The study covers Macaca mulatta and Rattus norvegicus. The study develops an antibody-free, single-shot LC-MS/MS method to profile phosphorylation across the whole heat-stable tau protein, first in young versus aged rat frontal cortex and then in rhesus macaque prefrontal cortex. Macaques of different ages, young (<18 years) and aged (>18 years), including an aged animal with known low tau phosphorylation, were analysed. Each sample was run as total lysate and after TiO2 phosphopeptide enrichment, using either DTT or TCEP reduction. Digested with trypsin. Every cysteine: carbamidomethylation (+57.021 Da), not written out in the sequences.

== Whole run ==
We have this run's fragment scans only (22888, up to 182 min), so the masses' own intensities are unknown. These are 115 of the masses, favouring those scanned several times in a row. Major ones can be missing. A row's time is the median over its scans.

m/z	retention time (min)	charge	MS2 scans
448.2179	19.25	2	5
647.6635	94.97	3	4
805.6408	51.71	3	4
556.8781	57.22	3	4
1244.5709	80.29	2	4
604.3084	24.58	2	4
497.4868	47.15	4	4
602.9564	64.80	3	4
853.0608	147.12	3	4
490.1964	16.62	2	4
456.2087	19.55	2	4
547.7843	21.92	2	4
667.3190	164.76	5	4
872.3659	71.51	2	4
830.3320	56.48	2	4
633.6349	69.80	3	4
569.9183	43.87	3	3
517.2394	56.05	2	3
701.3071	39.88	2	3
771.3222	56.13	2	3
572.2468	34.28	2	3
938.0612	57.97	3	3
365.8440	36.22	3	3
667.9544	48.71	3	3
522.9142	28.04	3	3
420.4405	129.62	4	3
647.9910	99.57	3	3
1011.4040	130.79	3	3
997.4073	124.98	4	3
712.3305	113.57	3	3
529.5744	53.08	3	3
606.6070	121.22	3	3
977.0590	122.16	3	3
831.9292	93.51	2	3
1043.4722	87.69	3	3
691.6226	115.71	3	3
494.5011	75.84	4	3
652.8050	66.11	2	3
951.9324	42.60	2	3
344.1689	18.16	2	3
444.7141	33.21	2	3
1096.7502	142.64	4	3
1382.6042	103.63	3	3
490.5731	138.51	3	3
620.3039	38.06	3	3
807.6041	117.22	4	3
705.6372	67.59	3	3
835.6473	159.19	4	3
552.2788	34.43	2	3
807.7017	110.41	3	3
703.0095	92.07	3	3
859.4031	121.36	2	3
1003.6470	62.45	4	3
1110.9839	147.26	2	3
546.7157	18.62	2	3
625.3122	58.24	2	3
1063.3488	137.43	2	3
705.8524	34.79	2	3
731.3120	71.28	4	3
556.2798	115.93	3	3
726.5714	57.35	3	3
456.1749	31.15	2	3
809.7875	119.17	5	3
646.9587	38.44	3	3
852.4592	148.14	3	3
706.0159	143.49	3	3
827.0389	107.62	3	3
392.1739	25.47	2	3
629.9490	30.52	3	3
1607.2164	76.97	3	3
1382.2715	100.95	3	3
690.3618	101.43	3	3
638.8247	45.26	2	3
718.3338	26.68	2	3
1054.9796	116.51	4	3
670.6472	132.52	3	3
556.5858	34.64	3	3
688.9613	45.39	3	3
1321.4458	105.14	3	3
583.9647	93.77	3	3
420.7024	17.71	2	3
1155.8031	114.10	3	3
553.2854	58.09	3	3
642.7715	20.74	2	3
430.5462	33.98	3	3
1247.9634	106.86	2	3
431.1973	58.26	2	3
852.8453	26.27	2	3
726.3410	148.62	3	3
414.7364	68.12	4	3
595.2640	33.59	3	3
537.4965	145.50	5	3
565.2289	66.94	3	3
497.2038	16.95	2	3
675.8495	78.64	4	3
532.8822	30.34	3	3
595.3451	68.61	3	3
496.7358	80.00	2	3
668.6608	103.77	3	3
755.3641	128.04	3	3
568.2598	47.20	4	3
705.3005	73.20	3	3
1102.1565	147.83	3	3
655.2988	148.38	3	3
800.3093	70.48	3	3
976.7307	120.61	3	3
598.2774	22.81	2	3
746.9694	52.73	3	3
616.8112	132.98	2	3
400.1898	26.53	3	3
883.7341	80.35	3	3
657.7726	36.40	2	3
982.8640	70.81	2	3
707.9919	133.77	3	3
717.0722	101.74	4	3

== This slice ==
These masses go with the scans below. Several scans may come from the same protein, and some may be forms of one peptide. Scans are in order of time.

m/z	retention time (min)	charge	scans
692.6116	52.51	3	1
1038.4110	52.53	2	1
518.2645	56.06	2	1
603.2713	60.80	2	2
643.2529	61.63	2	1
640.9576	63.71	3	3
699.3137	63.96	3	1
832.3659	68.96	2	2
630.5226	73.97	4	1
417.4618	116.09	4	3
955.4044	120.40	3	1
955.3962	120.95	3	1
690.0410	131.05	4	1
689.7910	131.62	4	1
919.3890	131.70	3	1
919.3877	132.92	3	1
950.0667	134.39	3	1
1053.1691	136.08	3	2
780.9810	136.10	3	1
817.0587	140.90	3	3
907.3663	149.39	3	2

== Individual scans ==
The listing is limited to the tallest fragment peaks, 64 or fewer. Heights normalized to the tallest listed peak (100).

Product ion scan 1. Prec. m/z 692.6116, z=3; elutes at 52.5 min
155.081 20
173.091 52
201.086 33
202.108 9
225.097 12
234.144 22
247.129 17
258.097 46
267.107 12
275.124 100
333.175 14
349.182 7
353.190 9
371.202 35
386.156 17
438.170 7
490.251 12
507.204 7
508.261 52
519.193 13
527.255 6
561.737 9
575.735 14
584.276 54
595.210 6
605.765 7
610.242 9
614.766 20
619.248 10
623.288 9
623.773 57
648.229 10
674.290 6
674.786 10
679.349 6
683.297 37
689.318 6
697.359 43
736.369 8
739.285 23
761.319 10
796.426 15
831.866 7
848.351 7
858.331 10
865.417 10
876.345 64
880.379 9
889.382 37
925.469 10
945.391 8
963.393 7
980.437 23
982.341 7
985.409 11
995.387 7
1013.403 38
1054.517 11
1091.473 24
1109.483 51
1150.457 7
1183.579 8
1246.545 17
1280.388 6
Proposed sequence: AEDS(+79.97)SEGHEEEVLGGHGEK (prob. 55%); else AEDSS(+79.97)EGHEEEVLGGHGEK (prob. 45%)
The peaks do not settle the modification site.
Protein: Receptor-type tyrosine-protein phosphatase-like N (Ptprn, Q63259, Rattus norvegicus)
Fragment matches (top candidate):
a2: 173.09
b2: 201.09
y3: 333.18
y7(2+): 349.18
y5: 527.26
y6: 584.28
y7-H2O: 679.35
y13(2+): 689.32
y7: 697.36
y8: 796.43
y16-H3PO4(2+): 831.87
y17-H3PO4(2+): 889.38
y9: 925.47
y10: 1054.52
b11: 1280.39
Another precursor seems to contribute: HHEDEIDHHSK, charge 2, m/z 692.31; its peaks: y2 234.14, b2 275.12, y3 371.20, y4 508.26, b4 519.19, y5 623.29, b5 648.23, y6 736.37, b6 761.32, y7 865.42, b7 876.35, y8 980.44, b8 1013.40, y9 1109.48, b9 1150.46, y10 1246.55

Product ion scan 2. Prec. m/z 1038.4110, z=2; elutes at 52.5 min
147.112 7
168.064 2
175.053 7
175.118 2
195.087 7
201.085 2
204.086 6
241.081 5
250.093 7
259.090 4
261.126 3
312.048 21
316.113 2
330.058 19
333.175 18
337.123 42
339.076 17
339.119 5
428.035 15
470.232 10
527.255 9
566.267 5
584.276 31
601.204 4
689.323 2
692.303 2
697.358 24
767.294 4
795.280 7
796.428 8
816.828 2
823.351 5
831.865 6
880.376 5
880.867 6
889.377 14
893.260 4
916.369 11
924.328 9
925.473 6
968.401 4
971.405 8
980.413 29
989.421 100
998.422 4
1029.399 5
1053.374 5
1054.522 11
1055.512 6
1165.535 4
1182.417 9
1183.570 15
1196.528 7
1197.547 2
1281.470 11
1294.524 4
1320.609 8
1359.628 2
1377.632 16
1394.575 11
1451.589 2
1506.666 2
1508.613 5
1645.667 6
Proposed sequence: AEDS(+79.97)SEGHEEEVLGGHGEK (prob. 65%); else AEDSS(+79.97)EGHEEEVLGGHGEK (prob. 35%)
The peaks do not settle the modification site.
Protein: Receptor-type tyrosine-protein phosphatase-like N (Ptprn, Q63259, Rattus norvegicus)
Fragment matches (top candidate):
y1: 147.11
internal GH: 195.09
b2: 201.09
internal EE-H2O: 241.08
internal EE: 259.09
b3: 316.11
y3: 333.18
y4: 470.23
y5: 527.26
y6-H2O: 566.27
y6: 584.28
b6-H3PO4: 601.20
y13(2+): 689.32
y7: 697.36
b8-H3PO4: 795.28
y8: 796.43
y16-H3PO4(2+): 831.87
y16(2+): 880.87
y17-H3PO4(2+): 889.38
b8: 893.26
b18-H3PO4(2+): 916.37
b9-H3PO4: 924.33
y9: 925.47
prec-H3PO4(2+): 989.42
prec-H2O(2+): 1029.40
b10-H3PO4: 1053.37
y10: 1054.52
y11-H2O: 1165.54
b11-H3PO4: 1182.42
y11: 1183.57
b12-H3PO4: 1281.47
y12: 1320.61
y13-H2O: 1359.63
y13: 1377.63
b13-H3PO4: 1394.58
b14-H3PO4: 1451.59
y14: 1506.67
b15-H3PO4: 1508.61
b16-H3PO4: 1645.67

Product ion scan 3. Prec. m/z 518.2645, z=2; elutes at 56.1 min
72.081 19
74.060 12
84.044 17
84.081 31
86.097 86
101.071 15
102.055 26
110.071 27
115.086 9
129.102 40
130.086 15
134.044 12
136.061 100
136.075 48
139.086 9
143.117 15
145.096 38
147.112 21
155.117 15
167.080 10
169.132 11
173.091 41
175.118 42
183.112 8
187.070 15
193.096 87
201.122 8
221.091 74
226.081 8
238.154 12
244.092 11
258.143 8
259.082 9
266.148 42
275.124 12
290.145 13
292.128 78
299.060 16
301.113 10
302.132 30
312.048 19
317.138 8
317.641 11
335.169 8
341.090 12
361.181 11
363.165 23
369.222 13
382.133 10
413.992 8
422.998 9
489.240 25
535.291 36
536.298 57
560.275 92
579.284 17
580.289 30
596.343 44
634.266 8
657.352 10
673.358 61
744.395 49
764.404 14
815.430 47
Proposed sequence: GYAAIAQADR (prob. 99%)
Protein: Clathrin light chain B (Cltb, P08082, Rattus norvegicus)
Fragment matches:
Q-NH3 immonium: 84.04
L/I immonium: 86.10
Q immonium: 101.07
Y immonium: 136.08
y1: 175.12
internal AD: 187.07
a2: 193.10
b2: 221.09
y2: 290.15
b3: 292.13
a4: 335.17
y3: 361.18
b4: 363.17
y4: 489.24
y5: 560.28
y6: 673.36
y7: 744.40
y8: 815.43

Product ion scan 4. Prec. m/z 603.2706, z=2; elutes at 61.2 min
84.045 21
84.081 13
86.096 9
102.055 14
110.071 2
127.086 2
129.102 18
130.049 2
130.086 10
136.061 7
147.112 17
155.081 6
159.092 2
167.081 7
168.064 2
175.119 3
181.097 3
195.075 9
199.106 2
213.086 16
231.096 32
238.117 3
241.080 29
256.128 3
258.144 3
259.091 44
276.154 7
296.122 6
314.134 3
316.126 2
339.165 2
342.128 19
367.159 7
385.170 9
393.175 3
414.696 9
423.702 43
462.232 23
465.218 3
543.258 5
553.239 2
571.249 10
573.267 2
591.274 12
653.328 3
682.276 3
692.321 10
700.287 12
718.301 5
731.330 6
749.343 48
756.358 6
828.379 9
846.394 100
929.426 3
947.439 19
Proposed sequence: EETPGTEWEK (prob. 99%)
Protein: Clathrin light chain B (Cltb, P08082, Rattus norvegicus)
Fragment matches:
E-H2O immonium: 84.05
K-NH3 immonium: 84.08
a1: 102.06
internal PG-CO: 127.09
y1-H2O: 129.10
y1-NH3: 130.09
y1: 147.11
internal PG: 155.08
W immonium: 159.09
internal TP-H2O: 181.10
internal TP: 199.11
a2: 231.10
internal TPG-H2O: 238.12
b2-H2O: 241.08
internal TPG: 256.13
y2-H2O: 258.14
b2: 259.09
y2: 276.15
internal EW: 316.13
b3-H2O: 342.13
internal ETPG: 385.17
y7-H2O(2+): 414.70
y7(2+): 423.70
y3: 462.23
y8-H2O(2+): 465.22
internal PGTEW: 571.25
y4-H2O: 573.27
y4: 591.27
y5: 692.32
internal PGTEWE: 700.29
y6-H2O: 731.33
y6: 749.34
y7-H2O: 828.38
y7: 846.39
y8-H2O: 929.43
y8: 947.44

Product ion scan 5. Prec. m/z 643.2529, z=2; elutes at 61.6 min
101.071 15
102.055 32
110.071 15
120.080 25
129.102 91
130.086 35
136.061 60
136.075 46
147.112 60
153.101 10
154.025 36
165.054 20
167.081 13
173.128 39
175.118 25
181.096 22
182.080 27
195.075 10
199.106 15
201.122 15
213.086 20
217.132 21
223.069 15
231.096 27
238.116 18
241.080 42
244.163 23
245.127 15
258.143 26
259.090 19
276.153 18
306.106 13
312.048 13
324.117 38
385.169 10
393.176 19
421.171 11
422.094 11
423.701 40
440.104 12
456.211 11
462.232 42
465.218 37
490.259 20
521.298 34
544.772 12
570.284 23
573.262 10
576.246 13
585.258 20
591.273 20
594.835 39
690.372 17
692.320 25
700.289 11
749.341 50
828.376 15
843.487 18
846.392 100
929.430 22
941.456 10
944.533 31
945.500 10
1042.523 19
Compared with scan 4, this peptide measures about 79.96 Da heavier. Shared peaks include that scan's y1, y2, y3, y4, y5, y6, y7 and y7(2+).
Proposed sequence: EET(+79.97)PGTEWEK (prob. 99%)
Protein: Clathrin light chain B (Cltb, P08082, Rattus norvegicus)
Fragment matches:
a1: 102.06
y1-H2O: 129.10
y1-NH3: 130.09
y1: 147.11
a2: 231.10
b2-H2O: 241.08
y2-H2O: 258.14
b2: 259.09
y2: 276.15
internal PGTE: 385.17
b3-H2O: 422.09
y7(2+): 423.70
b3: 440.10
y3: 462.23
y8-H3PO4(2+): 465.22
y4-H2O: 573.26
y4: 591.27
y5: 692.32
internal PGTEWE: 700.29
y6: 749.34
y7-H2O: 828.38
y7: 846.39
y8-H3PO4: 929.43

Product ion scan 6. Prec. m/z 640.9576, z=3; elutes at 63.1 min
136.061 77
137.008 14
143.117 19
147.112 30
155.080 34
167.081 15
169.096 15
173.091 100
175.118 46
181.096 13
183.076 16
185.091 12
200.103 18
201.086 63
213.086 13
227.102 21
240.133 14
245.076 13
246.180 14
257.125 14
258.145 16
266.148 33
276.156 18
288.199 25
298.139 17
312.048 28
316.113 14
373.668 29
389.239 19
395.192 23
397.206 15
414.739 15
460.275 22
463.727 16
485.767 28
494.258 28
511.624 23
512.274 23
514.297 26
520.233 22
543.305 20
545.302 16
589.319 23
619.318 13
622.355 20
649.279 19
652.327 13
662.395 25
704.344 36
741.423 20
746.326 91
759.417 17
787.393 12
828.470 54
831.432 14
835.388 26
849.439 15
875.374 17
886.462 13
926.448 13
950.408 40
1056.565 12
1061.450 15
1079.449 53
Proposed sequence: EKGTVS(+79.97)PPAVEPETEDR (prob. 95%)
Protein: Isoform L of Band 4.1-like protein 1 (Epb41l1, Q9WTP0-2, Rattus norvegicus) (or a close relative)
Fragment matches:
y1: 175.12
b2-H2O: 240.13
b2: 258.15
internal PPA: 266.15
b3-NH3: 298.14
y6(2+): 373.67
internal PAVE: 397.21
internal PPAVE: 494.26
y4: 520.23
y5: 649.28
b13-H3PO4(2+): 652.33
y13-H3PO4(2+): 704.34
y6: 746.33
b9-H3PO4: 849.44
y7: 875.37
Another precursor seems to contribute: AEEDMDEALEK, charge 2, m/z 640.27; its peaks: y1 147.11, b2 201.09, y2 276.16, y3 389.24, y4 460.28, y5 589.32, y7 835.39, y8 950.41, y9 1079.45

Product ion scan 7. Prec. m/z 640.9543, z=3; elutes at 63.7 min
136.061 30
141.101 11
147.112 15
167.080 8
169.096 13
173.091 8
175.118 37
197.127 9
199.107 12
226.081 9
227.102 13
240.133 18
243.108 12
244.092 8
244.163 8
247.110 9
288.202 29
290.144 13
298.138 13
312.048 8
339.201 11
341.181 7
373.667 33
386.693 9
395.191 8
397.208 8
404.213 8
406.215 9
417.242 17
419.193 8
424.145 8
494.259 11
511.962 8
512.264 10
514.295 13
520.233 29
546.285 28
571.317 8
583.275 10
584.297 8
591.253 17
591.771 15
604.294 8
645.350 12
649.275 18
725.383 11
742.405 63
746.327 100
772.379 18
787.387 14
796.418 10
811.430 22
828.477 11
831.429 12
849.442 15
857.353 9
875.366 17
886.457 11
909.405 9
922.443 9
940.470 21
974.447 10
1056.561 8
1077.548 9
The same precursor as scan 6. Shared peaks include that scan's y1, y4, y5, y6, y6(2+) and y7.
Proposed sequence: EKGTVS(+79.97)PPAVEPETEDR (prob. 85%); else EKGT(+79.97)VSPPAVEPETEDR (prob. 5%)
The peaks do not settle the modification site.
Protein: Isoform L of Band 4.1-like protein 1 (Epb41l1, Q9WTP0-2, Rattus norvegicus) (or a close relative)
Fragment matches (top candidate):
y1: 175.12
b2-H2O: 240.13
y2: 290.14
b3-NH3: 298.14
b7-H3PO4(2+): 341.18
y6(2+): 373.67
internal PAVE: 397.21
internal PPAVE: 494.26
y4: 520.23
b6-H3PO4: 584.30
y5: 649.28
y6: 746.33
b9-H3PO4: 849.44
y7-H2O: 857.35
y7: 875.37
b11-H3PO4: 1077.55

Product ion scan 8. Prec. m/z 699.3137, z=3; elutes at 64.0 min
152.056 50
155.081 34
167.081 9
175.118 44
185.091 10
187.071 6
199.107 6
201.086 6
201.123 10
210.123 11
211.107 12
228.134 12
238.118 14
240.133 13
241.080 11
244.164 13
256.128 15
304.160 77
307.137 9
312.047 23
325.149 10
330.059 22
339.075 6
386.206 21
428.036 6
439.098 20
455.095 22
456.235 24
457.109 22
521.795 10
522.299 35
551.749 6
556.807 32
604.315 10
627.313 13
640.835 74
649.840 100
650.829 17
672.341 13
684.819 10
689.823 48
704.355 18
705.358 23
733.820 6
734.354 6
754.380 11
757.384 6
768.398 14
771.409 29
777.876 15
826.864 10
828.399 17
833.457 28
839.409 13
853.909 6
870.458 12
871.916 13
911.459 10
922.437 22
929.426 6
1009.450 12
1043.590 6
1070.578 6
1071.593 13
Proposed sequence: GPTSTSVDNIDGT(+79.97)PVRDER (prob. 99%)
Protein: Regulation of nuclear pre-mRNA domain containing 2 (Rprd2, A0A0G2JTD1, Rattus norvegicus)
Fragment matches:
b2: 155.08
y1: 175.12
a3: 228.13
b3-H2O: 238.12
b3: 256.13
y2: 304.16
b4-H2O: 325.15
y6(2+): 386.21
y8-H3PO4(2+): 456.24
y11-H3PO4(2+): 627.31
y12(2+): 733.82
y13-H3PO4(2+): 734.35
y6-NH3: 754.38
y6: 771.41
y14-H3PO4(2+): 777.88
y14(2+): 826.86
y15-H3PO4(2+): 828.40
y16-H3PO4(2+): 871.92
y8-H3PO4: 911.46
y17-H3PO4(2+): 922.44
y8: 1009.45

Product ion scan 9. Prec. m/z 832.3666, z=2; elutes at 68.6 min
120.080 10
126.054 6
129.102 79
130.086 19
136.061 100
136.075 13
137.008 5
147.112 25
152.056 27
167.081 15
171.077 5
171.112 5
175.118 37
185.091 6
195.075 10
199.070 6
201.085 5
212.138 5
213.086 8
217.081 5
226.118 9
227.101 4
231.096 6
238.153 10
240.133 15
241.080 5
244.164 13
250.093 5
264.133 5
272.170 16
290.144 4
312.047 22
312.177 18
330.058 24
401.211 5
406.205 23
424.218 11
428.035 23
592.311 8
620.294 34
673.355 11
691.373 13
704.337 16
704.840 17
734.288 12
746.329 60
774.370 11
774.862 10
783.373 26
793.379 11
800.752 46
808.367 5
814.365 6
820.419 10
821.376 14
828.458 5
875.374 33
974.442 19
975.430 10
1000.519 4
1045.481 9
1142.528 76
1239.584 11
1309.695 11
Against scan 7, this peptide measures about 257.12 Da lighter. Recurring here: scan 7's y1, y2, y6 and y7.
Proposed sequence: GTVS(+79.97)PPAVEPETEDR (prob. 98%)
Protein: Isoform L of Band 4.1-like protein 1 (Epb41l1, Q9WTP0-2, Rattus norvegicus) (or a close relative)
Fragment matches:
y1: 175.12
b3-H2O: 240.13
y2: 290.14
b5-H3PO4: 424.22
b7-H3PO4: 592.31
y11(2+): 620.29
b8-H3PO4: 691.37
y13-H3PO4(2+): 704.34
y13-H3PO4(2+) 13C: 704.84
y6: 746.33
prec-H3PO4(2+): 783.37
b9-H3PO4: 820.42
y7: 875.37
y8: 974.44
y9: 1045.48
y10: 1142.53
y11: 1239.58

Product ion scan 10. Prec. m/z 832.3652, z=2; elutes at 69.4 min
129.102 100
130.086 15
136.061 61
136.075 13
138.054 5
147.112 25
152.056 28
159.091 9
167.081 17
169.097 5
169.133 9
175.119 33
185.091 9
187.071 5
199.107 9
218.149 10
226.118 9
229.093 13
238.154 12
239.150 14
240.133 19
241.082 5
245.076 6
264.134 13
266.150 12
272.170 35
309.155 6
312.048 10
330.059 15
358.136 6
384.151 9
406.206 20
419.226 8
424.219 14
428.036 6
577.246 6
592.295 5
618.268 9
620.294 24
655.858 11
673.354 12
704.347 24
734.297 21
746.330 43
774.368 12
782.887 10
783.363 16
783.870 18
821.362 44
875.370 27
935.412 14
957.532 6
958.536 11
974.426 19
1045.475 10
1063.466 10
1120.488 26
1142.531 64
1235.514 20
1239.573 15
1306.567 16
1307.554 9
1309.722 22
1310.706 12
Same precursor as scan 9. Shared peaks include that scan's y1, y6, y7, y9, y10, y11 and y11(2+).
Proposed sequence: GTVS(+79.97)PPAVEPETEDR (prob. 95%)
Protein: Isoform L of Band 4.1-like protein 1 (Epb41l1, Q9WTP0-2, Rattus norvegicus) (or a close relative)
Fragment matches:
y1: 175.12
b3-H2O: 240.13
internal PPA: 266.15
b5-H3PO4: 424.22
y11(2+): 620.29
y13-H3PO4(2+): 704.35
y6: 746.33
prec-H3PO4(2+): 783.36
prec-H3PO4(2+) 13C: 783.87
y7: 875.37
y9: 1045.48
y10: 1142.53
y11: 1239.57

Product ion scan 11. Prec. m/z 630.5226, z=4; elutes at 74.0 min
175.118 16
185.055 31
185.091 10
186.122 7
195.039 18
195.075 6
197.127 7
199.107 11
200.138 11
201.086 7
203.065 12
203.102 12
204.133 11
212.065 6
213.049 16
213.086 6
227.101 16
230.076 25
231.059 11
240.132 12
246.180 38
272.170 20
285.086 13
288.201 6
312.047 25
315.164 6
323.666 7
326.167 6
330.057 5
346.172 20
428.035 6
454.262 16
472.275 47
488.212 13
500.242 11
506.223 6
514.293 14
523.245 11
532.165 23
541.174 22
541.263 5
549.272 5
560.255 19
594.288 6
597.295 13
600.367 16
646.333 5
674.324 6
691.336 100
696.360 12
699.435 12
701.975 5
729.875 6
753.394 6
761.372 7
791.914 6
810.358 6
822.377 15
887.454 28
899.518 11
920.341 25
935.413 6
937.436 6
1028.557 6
Proposed sequence: DNWDDDDDENKEEAEVKPEVK (prob. 90%)
Protein: Eukaryotic translation initiation factor 3 subunit J (Eif3j, A0JPM9, Rattus norvegicus)
Fragment matches:
b2-H2O: 212.07
b2-NH3: 213.05
b2: 230.08
y2: 246.18
internal PEV: 326.17
y4-H2O: 454.26
y4: 472.28
internal WDDD: 532.17
y5: 600.37
y6: 699.44
y18(3+): 701.98
y8: 899.52
y16(2+): 937.44
y9: 1028.56

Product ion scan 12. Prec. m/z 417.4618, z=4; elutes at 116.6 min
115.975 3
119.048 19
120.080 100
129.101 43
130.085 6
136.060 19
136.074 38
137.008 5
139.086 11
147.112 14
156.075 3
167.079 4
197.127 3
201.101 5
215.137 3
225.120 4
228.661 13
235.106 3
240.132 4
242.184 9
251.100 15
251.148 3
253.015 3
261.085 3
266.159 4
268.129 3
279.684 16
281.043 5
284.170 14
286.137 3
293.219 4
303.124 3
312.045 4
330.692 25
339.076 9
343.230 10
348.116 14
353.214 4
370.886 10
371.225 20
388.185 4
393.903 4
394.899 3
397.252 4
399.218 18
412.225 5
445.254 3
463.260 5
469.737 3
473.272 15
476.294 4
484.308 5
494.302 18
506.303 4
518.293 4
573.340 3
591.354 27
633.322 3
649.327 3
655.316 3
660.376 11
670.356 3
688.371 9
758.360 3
Proposed sequence: LKELFDYS(+79.97)PPLHK (prob. 99%)
Protein: Mitochondrial fission regulator 2 (Bclaf1, A0A0G2K1G0, Rattus norvegicus)
Fragment matches:
F immonium: 120.08
y1-H2O: 129.10
y1-NH3: 130.09
Y immonium: 136.07
y1: 147.11
b2: 242.18
internal LH: 251.15
y2-H2O: 266.16
y2: 284.17
y6-H3PO4(2+): 330.69
a3: 343.23
b3-H2O: 353.21
b3: 371.23
y3: 397.25
y7-H3PO4(2+): 412.23
internal PPLH: 445.25
y8-H3PO4(2+): 469.74
y4-H2O: 476.29
b4: 484.31
y4: 494.30
internal KELF: 518.29
y5: 591.35
y6-H3PO4: 660.38
y6: 758.36

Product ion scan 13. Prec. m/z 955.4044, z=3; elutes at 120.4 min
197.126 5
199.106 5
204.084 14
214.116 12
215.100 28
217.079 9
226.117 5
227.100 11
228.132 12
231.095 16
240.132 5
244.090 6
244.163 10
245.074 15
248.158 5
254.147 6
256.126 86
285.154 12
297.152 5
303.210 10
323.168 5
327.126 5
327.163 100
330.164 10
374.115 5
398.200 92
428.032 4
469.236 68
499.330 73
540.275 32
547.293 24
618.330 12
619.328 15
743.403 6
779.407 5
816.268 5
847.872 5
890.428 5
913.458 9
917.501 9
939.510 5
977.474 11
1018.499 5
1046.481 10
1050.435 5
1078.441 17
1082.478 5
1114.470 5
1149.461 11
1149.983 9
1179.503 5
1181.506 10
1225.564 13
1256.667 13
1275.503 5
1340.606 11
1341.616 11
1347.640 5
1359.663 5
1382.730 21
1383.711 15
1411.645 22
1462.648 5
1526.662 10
Proposed sequence: (+42.01)-AAAAAAAAGDS(+79.97)DSWDADTFSM(+15.99)EDPVRK (prob. 50%); else (+42.01)-AAAAAAAAGDSDS(+79.97)WDADTFSM(+15.99)EDPVRK (prob. 40%)
The peaks do not settle the modification site.
Protein: Eukaryotic translation initiation factor 3 subunit J (Eif3j, A0JPM9, Rattus norvegicus)
Fragment matches (top candidate):
internal PV: 197.13
internal AAA: 214.12
internal DT: 217.08
a3: 228.13
internal AGD: 244.09
internal ED: 245.07
b3: 256.13
internal AAAA: 285.15
y2: 303.21
b4: 327.16
b5: 398.20
b6: 469.24
y4: 499.33
b7: 540.28
y6: 743.40
y14-H2O(2+): 847.87
y7: 890.43
y8: 977.47
y19-H3PO4(2+): 1078.44
y21-H3PO4(2+): 1149.46
y10: 1225.56
y11: 1340.61
y11 13C: 1341.62
y12-CH4SO: 1347.64
y12: 1411.65
y13: 1526.66

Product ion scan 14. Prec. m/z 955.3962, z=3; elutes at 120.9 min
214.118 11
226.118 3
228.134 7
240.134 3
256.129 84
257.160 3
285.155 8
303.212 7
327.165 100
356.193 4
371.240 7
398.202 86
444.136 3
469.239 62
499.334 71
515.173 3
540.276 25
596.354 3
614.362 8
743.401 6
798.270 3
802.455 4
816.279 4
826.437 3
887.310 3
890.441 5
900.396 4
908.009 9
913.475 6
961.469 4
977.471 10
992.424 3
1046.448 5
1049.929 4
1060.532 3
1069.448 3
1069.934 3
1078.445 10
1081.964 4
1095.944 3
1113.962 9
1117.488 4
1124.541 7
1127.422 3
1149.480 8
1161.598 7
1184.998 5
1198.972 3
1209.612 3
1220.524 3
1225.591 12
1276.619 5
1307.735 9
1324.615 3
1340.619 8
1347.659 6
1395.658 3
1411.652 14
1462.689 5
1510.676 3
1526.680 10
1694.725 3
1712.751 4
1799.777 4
Proposed sequence: (+42.01)-AAAAAAAAGDS(+79.97)DSWDADTFSM(+15.99)EDPVRK (prob. 98%)
Protein: Eukaryotic translation initiation factor 3 subunit J (Eif3j, A0JPM9, Rattus norvegicus)
Fragment matches:
internal AAA: 214.12
a3: 228.13
b3: 256.13
internal AAAA: 285.16
y2: 303.21
b4: 327.17
b5: 398.20
b6: 469.24
y4: 499.33
b7: 540.28
y5-H2O: 596.35
y5: 614.36
y6: 743.40
y7-CH4SO: 826.44
y7: 890.44
y15(2+): 900.40
y8-CH4SO: 913.48
y8: 977.47
y17-H3PO4(2+): 992.42
y18-H3PO4(2+): 1049.93
y9-CH4SO: 1060.53
y19-H3PO4(2+): 1078.45
y20-H3PO4(2+): 1113.96
y9: 1124.54
y19(2+): 1127.42
y21-H3PO4(2+): 1149.48
y22-H3PO4(2+): 1185.00
y23-H3PO4(2+): 1220.52
y10: 1225.59
y11-CH4SO: 1276.62
y11: 1340.62
y12-CH4SO: 1347.66
y12: 1411.65
y13: 1526.68
y14-H2O: 1694.73
y14: 1712.75
y15: 1799.78

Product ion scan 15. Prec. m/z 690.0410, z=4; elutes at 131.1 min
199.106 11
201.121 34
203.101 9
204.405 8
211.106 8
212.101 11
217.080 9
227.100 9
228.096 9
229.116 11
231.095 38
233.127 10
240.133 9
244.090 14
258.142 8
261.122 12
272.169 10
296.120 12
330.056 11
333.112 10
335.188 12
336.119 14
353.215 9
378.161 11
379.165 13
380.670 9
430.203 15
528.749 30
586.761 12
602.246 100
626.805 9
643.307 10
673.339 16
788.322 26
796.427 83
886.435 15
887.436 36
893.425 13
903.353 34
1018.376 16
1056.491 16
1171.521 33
Proposed sequence: GRTDGDWDDQEVLDYFSDKES(+79.97)AK selected as M+1 (prob. 50%); else GRTDGDWDDQEVLDYFS(+79.97)DKESAK selected as M+1 (prob. 40%)
The peaks do not settle the modification site.
Protein: Mitochondrial fission regulator 2 (Bclaf1, A0A0G2K1G0, Rattus norvegicus)
Fragment matches (top candidate):
y2-NH3: 201.12
internal EV-H2O: 211.11
internal TD: 217.08
internal EV: 229.12
internal KE-H2O: 240.13
internal DQ: 244.09
internal KE: 258.14
y6(2+): 379.17
b4: 430.20
y9-H3PO4(2+): 528.75
b6: 602.25
b7: 788.32
y8-H3PO4: 893.43
b8: 903.35
b9: 1018.38
y9-H3PO4: 1056.49
y10-H3PO4: 1171.52

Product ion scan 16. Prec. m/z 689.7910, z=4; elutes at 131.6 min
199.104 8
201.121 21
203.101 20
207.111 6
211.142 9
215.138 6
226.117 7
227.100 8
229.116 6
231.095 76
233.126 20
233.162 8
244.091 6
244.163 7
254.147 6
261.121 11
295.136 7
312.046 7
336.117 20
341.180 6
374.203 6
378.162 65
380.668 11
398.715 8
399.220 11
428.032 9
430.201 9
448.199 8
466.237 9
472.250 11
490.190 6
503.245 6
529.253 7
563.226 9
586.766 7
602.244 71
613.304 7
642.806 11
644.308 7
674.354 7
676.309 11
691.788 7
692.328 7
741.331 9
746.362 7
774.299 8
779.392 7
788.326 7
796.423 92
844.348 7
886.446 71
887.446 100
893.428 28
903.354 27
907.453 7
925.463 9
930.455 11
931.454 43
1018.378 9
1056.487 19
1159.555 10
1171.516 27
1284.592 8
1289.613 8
Proposed sequence: GRTDGDWDDQEVLDYFS(+79.97)DKESAK (prob. 60%); else GRTDGDWDDQEVLDYFSDKES(+79.97)AK (prob. 40%)
The peaks do not settle the modification site.
Protein: Mitochondrial fission regulator 2 (Bclaf1, A0A0G2K1G0, Rattus norvegicus)
Fragment matches (top candidate):
y2-NH3: 201.12
b4: 430.20
b6: 602.24
y11-H3PO4(2+): 642.81
y11(2+): 691.79
y12-H3PO4(2+): 692.33
y12(2+): 741.33
y7-H3PO4: 746.36
b7: 788.33
y7: 844.35
y8-H3PO4: 893.43
b8: 903.35
b9: 1018.38
y9-H3PO4: 1056.49
y10-H3PO4: 1171.52
y11-H3PO4: 1284.59

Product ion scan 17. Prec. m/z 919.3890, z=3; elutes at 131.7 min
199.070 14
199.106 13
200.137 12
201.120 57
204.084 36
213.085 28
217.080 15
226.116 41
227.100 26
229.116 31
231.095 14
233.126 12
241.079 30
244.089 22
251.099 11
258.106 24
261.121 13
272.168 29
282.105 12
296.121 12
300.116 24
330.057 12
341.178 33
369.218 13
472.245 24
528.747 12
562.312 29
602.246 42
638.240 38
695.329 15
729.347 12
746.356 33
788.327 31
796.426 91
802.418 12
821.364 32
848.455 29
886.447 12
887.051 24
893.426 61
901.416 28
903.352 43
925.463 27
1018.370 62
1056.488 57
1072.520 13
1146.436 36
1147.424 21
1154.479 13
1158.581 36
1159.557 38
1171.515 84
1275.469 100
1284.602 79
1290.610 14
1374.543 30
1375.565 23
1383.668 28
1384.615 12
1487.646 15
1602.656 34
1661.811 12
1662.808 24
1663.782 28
Proposed sequence: GRTDGDWDDQEVLDYFS(+79.97)DKESAK (prob. 80%); else GRTDGDWDDQEVLDYFSDKES(+79.97)AK (prob. 5%)
The peaks do not settle the modification site.
Protein: Mitochondrial fission regulator 2 (Bclaf1, A0A0G2K1G0, Rattus norvegicus)
Fragment matches (top candidate):
internal TD-H2O: 199.07
y2-H2O: 200.14
y2-NH3: 201.12
internal TD: 217.08
internal EV: 229.12
internal DQ: 244.09
internal QE: 258.11
y9-H3PO4(2+): 528.75
y5: 562.31
b6: 602.25
b11(2+): 638.24
y7-H3PO4: 746.36
b7: 788.33
y8-H3PO4: 893.43
b8: 903.35
b9: 1018.37
y9-H3PO4: 1056.49
b10: 1146.44
y9: 1154.48
y10-H3PO4: 1171.52
b11: 1275.47
y11-H3PO4: 1284.60
b12: 1374.54
y12-H3PO4: 1383.67
b13: 1487.65
b14: 1602.66

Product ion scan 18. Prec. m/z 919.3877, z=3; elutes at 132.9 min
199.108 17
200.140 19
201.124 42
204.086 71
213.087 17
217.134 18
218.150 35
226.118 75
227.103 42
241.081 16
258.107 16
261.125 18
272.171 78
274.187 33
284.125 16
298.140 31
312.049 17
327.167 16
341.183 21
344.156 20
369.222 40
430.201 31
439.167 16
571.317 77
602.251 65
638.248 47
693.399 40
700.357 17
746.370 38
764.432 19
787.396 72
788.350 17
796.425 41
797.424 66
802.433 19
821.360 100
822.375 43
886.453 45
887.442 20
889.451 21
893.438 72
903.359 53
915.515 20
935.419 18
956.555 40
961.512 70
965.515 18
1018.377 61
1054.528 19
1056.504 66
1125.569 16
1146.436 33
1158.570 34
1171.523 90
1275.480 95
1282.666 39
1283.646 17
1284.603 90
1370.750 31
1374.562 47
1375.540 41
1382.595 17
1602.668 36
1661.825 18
Proposed sequence: GRTDGDWDDQEVLDYFSDKES(+79.97)AK (prob. 80%); else GRTDGDWDDQEVLDYFS(+79.97)DKESAK (prob. 15%)
The peaks do not settle the modification site.
Protein: Mitochondrial fission regulator 2 (Bclaf1, A0A0G2K1G0, Rattus norvegicus)
Fragment matches (top candidate):
y2-H2O: 200.14
y2-NH3: 201.12
y2: 218.15
b4: 430.20
b6: 602.25
b11(2+): 638.25
y7-H3PO4: 746.37
y8-H3PO4: 893.44
b8: 903.36
b9: 1018.38
y9-H3PO4: 1056.50
b10: 1146.44
y10-H3PO4: 1171.52
b11: 1275.48
y11-H3PO4: 1284.60
b12: 1374.56
y11: 1382.60
b14: 1602.67

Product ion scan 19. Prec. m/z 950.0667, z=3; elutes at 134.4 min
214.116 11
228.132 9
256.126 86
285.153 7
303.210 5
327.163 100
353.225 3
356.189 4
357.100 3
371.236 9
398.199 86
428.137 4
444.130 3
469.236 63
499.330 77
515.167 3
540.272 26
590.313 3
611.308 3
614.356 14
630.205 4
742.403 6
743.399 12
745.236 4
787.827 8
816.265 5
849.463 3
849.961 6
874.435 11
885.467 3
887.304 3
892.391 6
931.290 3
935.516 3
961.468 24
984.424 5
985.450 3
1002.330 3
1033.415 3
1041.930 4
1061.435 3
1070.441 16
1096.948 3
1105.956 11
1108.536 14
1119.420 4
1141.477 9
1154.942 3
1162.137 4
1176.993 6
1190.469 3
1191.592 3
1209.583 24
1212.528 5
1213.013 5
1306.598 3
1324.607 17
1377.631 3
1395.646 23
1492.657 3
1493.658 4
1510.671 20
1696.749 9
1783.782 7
Against scan 14, this peptide measures about 15.99 Da lighter. Recurring here: scan 14's b4, b5, b6, b7, y2, y4, y5 and y6. Shifted by that mass: that scan's y7 to 874.44, y8 to 961.47, y9 to 1108.54, y10 to 1209.58, y11 to 1324.61.
Proposed sequence: (+42.01)-AAAAAAAAGDS(+79.97)DSWDADTFSMEDPVRK (prob. 99%)
Protein: Eukaryotic translation initiation factor 3 subunit J (Eif3j, A0JPM9, Rattus norvegicus)
Fragment matches:
internal AAA: 214.12
a3: 228.13
b3: 256.13
internal AAAA: 285.15
y2: 303.21
b4: 327.16
internal PVR: 353.23
b5: 398.20
b6: 469.24
y4: 499.33
b7: 540.27
b8: 611.31
y5: 614.36
y6: 743.40
y7: 874.44
y15(2+): 892.39
y8: 961.47
y17-H3PO4(2+): 984.42
y18-H3PO4(2+): 1041.93
y19-H3PO4(2+): 1070.44
y20-H3PO4(2+): 1105.96
y9: 1108.54
y19(2+): 1119.42
y21-H3PO4(2+): 1141.48
y20(2+): 1154.94
y22-H3PO4(2+): 1176.99
y21(2+): 1190.47
y10: 1209.58
y11-H2O: 1306.60
y11: 1324.61
y12-H2O: 1377.63
y12: 1395.65
y13-H2O: 1492.66
y13-H2O 13C: 1493.66
y13: 1510.67
y14: 1696.75
y15: 1783.78

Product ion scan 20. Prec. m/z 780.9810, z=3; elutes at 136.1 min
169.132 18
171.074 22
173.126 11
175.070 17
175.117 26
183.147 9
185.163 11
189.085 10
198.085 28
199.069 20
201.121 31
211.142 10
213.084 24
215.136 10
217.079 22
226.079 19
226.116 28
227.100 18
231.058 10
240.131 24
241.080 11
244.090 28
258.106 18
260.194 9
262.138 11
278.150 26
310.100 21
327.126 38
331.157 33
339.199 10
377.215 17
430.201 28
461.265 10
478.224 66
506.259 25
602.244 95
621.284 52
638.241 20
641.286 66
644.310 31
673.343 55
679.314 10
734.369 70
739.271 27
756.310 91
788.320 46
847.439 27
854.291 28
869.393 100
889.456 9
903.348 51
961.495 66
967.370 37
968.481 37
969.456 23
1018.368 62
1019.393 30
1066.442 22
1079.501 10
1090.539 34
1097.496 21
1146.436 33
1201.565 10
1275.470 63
Proposed sequence: GRTDGDWDDQEVLDYFS(+79.97)DK (prob. 99%)
Protein: Mitochondrial fission regulator 2 (Bclaf1, A0A0G2K1G0, Rattus norvegicus)
Fragment matches:
internal TD-CO: 189.09
internal TD-H2O: 199.07
internal TD: 217.08
internal DD: 231.06
internal DQ: 244.09
internal QE: 258.11
y2: 262.14
y3-H3PO4: 331.16
b4: 430.20
y4-H3PO4: 478.22
b6: 602.24
b11(2+): 638.24
y5-H3PO4: 641.29
y5: 739.27
y6-H3PO4: 756.31
b7: 788.32
y6: 854.29
y7-H3PO4: 869.39
b8: 903.35
y7: 967.37
y8-H3PO4: 968.48
b9: 1018.37
y8: 1066.44
y9-H3PO4: 1097.50
b10: 1146.44
b11: 1275.47

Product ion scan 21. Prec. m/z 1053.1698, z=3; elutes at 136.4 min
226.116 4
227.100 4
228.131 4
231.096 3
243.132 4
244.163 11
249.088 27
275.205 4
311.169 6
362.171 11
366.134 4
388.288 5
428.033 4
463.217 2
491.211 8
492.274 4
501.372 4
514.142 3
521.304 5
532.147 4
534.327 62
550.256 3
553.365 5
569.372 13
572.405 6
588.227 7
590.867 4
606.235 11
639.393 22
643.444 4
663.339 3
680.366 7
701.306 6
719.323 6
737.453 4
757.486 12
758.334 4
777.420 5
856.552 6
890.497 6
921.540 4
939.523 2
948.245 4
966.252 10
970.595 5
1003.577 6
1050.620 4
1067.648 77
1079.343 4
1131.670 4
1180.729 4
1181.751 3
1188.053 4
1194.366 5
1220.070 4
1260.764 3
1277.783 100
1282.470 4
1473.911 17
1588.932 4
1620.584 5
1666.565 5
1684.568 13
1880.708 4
Proposed sequence: TM(+15.99)LEDLGM(+15.99)DDEGDDDPVPLPNVNAAILKK (prob. 99%)
Protein: S-phase kinase-associated protein 1 (Skp1, Q6PEC4, Rattus norvegicus)
Fragment matches:
internal LE: 243.13
b2: 249.09
y2: 275.21
internal PNV: 311.17
b3: 362.17
y3: 388.29
a4: 463.22
b4: 491.21
y4: 501.37
internal PLPNV: 521.30
y10(2+): 534.33
y5: 572.41
b5-H2O: 588.23
y11(2+): 590.87
b5: 606.24
y12(2+): 639.39
y6: 643.44
b6-H2O: 701.31
b6: 719.32
y14(2+): 737.45
y7: 757.49
b7-H2O: 758.33
y8: 856.55
y9: 970.60
y10-NH3: 1050.62
y10: 1067.65
y11: 1180.73
y23(2+): 1220.07
y12-NH3: 1260.76
y12: 1277.78
b11: 1282.47
y14: 1473.91
y15: 1588.93
b15-H2O: 1666.57
b15: 1684.57

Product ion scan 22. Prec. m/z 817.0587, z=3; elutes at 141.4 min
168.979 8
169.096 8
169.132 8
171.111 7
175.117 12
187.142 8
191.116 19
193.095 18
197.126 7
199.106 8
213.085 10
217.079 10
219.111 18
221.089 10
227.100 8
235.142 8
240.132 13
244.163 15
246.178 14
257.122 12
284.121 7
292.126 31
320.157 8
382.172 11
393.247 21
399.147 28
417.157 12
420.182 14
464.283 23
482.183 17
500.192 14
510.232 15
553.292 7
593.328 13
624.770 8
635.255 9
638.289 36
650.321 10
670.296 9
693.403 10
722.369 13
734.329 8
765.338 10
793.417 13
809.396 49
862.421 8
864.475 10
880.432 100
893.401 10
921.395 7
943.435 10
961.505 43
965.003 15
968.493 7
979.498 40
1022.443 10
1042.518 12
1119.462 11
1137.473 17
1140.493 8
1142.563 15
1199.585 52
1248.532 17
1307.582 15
Proposed sequence: AFYQQPDADTIGYVASEEAFVK (prob. 99%)
Protein: Clathrin light chain B (Cltb, P08082, Rattus norvegicus)
Fragment matches:
internal IG: 171.11
a2: 191.12
internal GY-CO: 193.10
y3(2+): 197.13
internal PD: 213.09
internal DT: 217.08
b2: 219.11
internal GY: 221.09
y2: 246.18
internal QQ: 257.12
internal PDA: 284.12
internal YQ: 292.13
internal GYV: 320.16
b3: 382.17
y3: 393.25
internal PDAD: 399.15
internal ASEE: 417.16
internal YQQ: 420.18
y4: 464.28
internal PDADT: 500.19
b4: 510.23
y5: 593.33
b5: 638.29
y6: 722.37
y7: 809.40
y8-H2O: 862.42
y8: 880.43
a8: 893.40
b8: 921.40
y9: 979.50
b10-H2O: 1119.46
b10: 1137.47
y10: 1142.56
y11: 1199.59
b12: 1307.58

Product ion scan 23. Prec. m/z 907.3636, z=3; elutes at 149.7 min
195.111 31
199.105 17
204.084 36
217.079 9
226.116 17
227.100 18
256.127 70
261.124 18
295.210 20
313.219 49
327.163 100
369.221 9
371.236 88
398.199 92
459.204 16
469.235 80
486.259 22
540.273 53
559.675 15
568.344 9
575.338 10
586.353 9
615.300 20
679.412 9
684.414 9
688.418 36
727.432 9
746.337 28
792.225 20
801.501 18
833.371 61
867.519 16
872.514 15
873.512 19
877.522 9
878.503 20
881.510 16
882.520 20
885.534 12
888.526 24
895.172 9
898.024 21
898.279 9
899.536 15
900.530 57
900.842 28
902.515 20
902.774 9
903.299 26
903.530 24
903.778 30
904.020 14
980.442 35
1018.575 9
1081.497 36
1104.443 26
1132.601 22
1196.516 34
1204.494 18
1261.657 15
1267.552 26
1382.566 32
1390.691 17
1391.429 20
Against scan 19, the neutral mass is about 128.11 Da lighter. Shared peaks include that scan's b3, b4, b5, b6 and b7. Shifted by that mass: scan 19's y5 to 486.26 (y4 here), y6 to 615.30 (y5 here), y7 to 746.34 (y6 here), y8 to 833.37 (y7 here), y9 to 980.44 (y8 here).
Proposed sequence: (+42.01)-AAAAAAAAGDS(+79.97)DSWDADTFSMEDPVR (prob. 55%); else (+42.01)-AAAAAAAAGDSDS(+79.97)WDADTFSMEDPVR (prob. 45%)
The peaks do not settle the modification site.
Protein: Eukaryotic translation initiation factor 3 subunit J (Eif3j, A0JPM9, Rattus norvegicus)
Fragment matches (top candidate):
internal DT: 217.08
b3: 256.13
b4: 327.16
y3: 371.24
b5: 398.20
b6: 469.24
y4: 486.26
b7: 540.27
y5: 615.30
y6: 746.34
y7: 833.37
y8: 980.44
y9: 1081.50
y10: 1196.52
y11: 1267.55
y12: 1382.57

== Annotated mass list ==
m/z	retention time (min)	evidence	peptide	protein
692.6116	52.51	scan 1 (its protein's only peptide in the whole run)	AEDS(+79.97)SEGHEEEVLGGHGEK (site uncertain)	Ptprn (rests on one peptide)
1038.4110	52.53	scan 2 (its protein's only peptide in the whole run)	AEDS(+79.97)SEGHEEEVLGGHGEK (site uncertain)	Ptprn (rests on one peptide)
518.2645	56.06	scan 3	GYAAIAQADR	Cltb
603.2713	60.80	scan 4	EETPGTEWEK	Cltb
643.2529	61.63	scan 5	EET(+79.97)PGTEWEK	Cltb
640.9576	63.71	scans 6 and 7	EKGTVS(+79.97)PPAVEPETEDR	Epb41l1 (or a close relative)
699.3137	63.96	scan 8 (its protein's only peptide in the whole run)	GPTSTSVDNIDGT(+79.97)PVRDER	Rprd2 (rests on one peptide)
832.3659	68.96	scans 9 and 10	GTVS(+79.97)PPAVEPETEDR	Epb41l1 (or a close relative)
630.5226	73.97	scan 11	DNWDDDDDENKEEAEVKPEVK	Eif3j
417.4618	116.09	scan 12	LKELFDYS(+79.97)PPLHK	Bclaf1
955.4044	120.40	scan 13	(+42.01)-AAAAAAAAGDS(+79.97)DSWDADTFSM(+15.99)EDPVRK (site uncertain)	Eif3j
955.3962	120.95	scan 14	(+42.01)-AAAAAAAAGDS(+79.97)DSWDADTFSM(+15.99)EDPVRK	Eif3j
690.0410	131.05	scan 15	GRTDGDWDDQEVLDYFSDKES(+79.97)AK selected as M+1 (site uncertain)	Bclaf1
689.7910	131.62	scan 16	GRTDGDWDDQEVLDYFS(+79.97)DKESAK (site uncertain)	Bclaf1
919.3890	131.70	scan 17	GRTDGDWDDQEVLDYFS(+79.97)DKESAK (site uncertain)	Bclaf1
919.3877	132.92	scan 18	GRTDGDWDDQEVLDYFSDKES(+79.97)AK (site uncertain)	Bclaf1
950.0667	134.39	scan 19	(+42.01)-AAAAAAAAGDS(+79.97)DSWDADTFSMEDPVRK	Eif3j
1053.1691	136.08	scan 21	TM(+15.99)LEDLGM(+15.99)DDEGDDDPVPLPNVNAAILKK	Skp1
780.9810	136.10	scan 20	GRTDGDWDDQEVLDYFS(+79.97)DK	Bclaf1
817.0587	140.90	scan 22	AFYQQPDADTIGYVASEEAFVK	Cltb
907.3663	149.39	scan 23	(+42.01)-AAAAAAAAGDS(+79.97)DSWDADTFSMEDPVR (site uncertain)	Eif3j

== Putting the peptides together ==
- Scans 3, 4, 5 and 22: 3 peptides of Clathrin light chain B (Cltb, P08082, Rattus norvegicus). These scans cover residues 86-95, 160-181 and 185-194 of its 229 residues.
- Scans 6, 7, 9 and 10: 2 peptides of Isoform L of Band 4.1-like protein 1 (Epb41l1, Q9WTP0-2, Rattus norvegicus). These scans cover residues 963-979 of its 1551 residues. Each could also come from a close relative.
- Scans 11, 13, 14, 19 and 23: 3 peptides of Eukaryotic translation initiation factor 3 subunit J (Eif3j, A0JPM9, Rattus norvegicus). These scans cover residues 2-28 and 51-71 of its 259 residues.
- Scans 12, 15, 16, 17, 18 and 20: 3 peptides of Mitochondrial fission regulator 2 (Bclaf1, A0A0G2K1G0, Rattus norvegicus). These scans cover residues 374-396 and 510-522 of its 926 residues.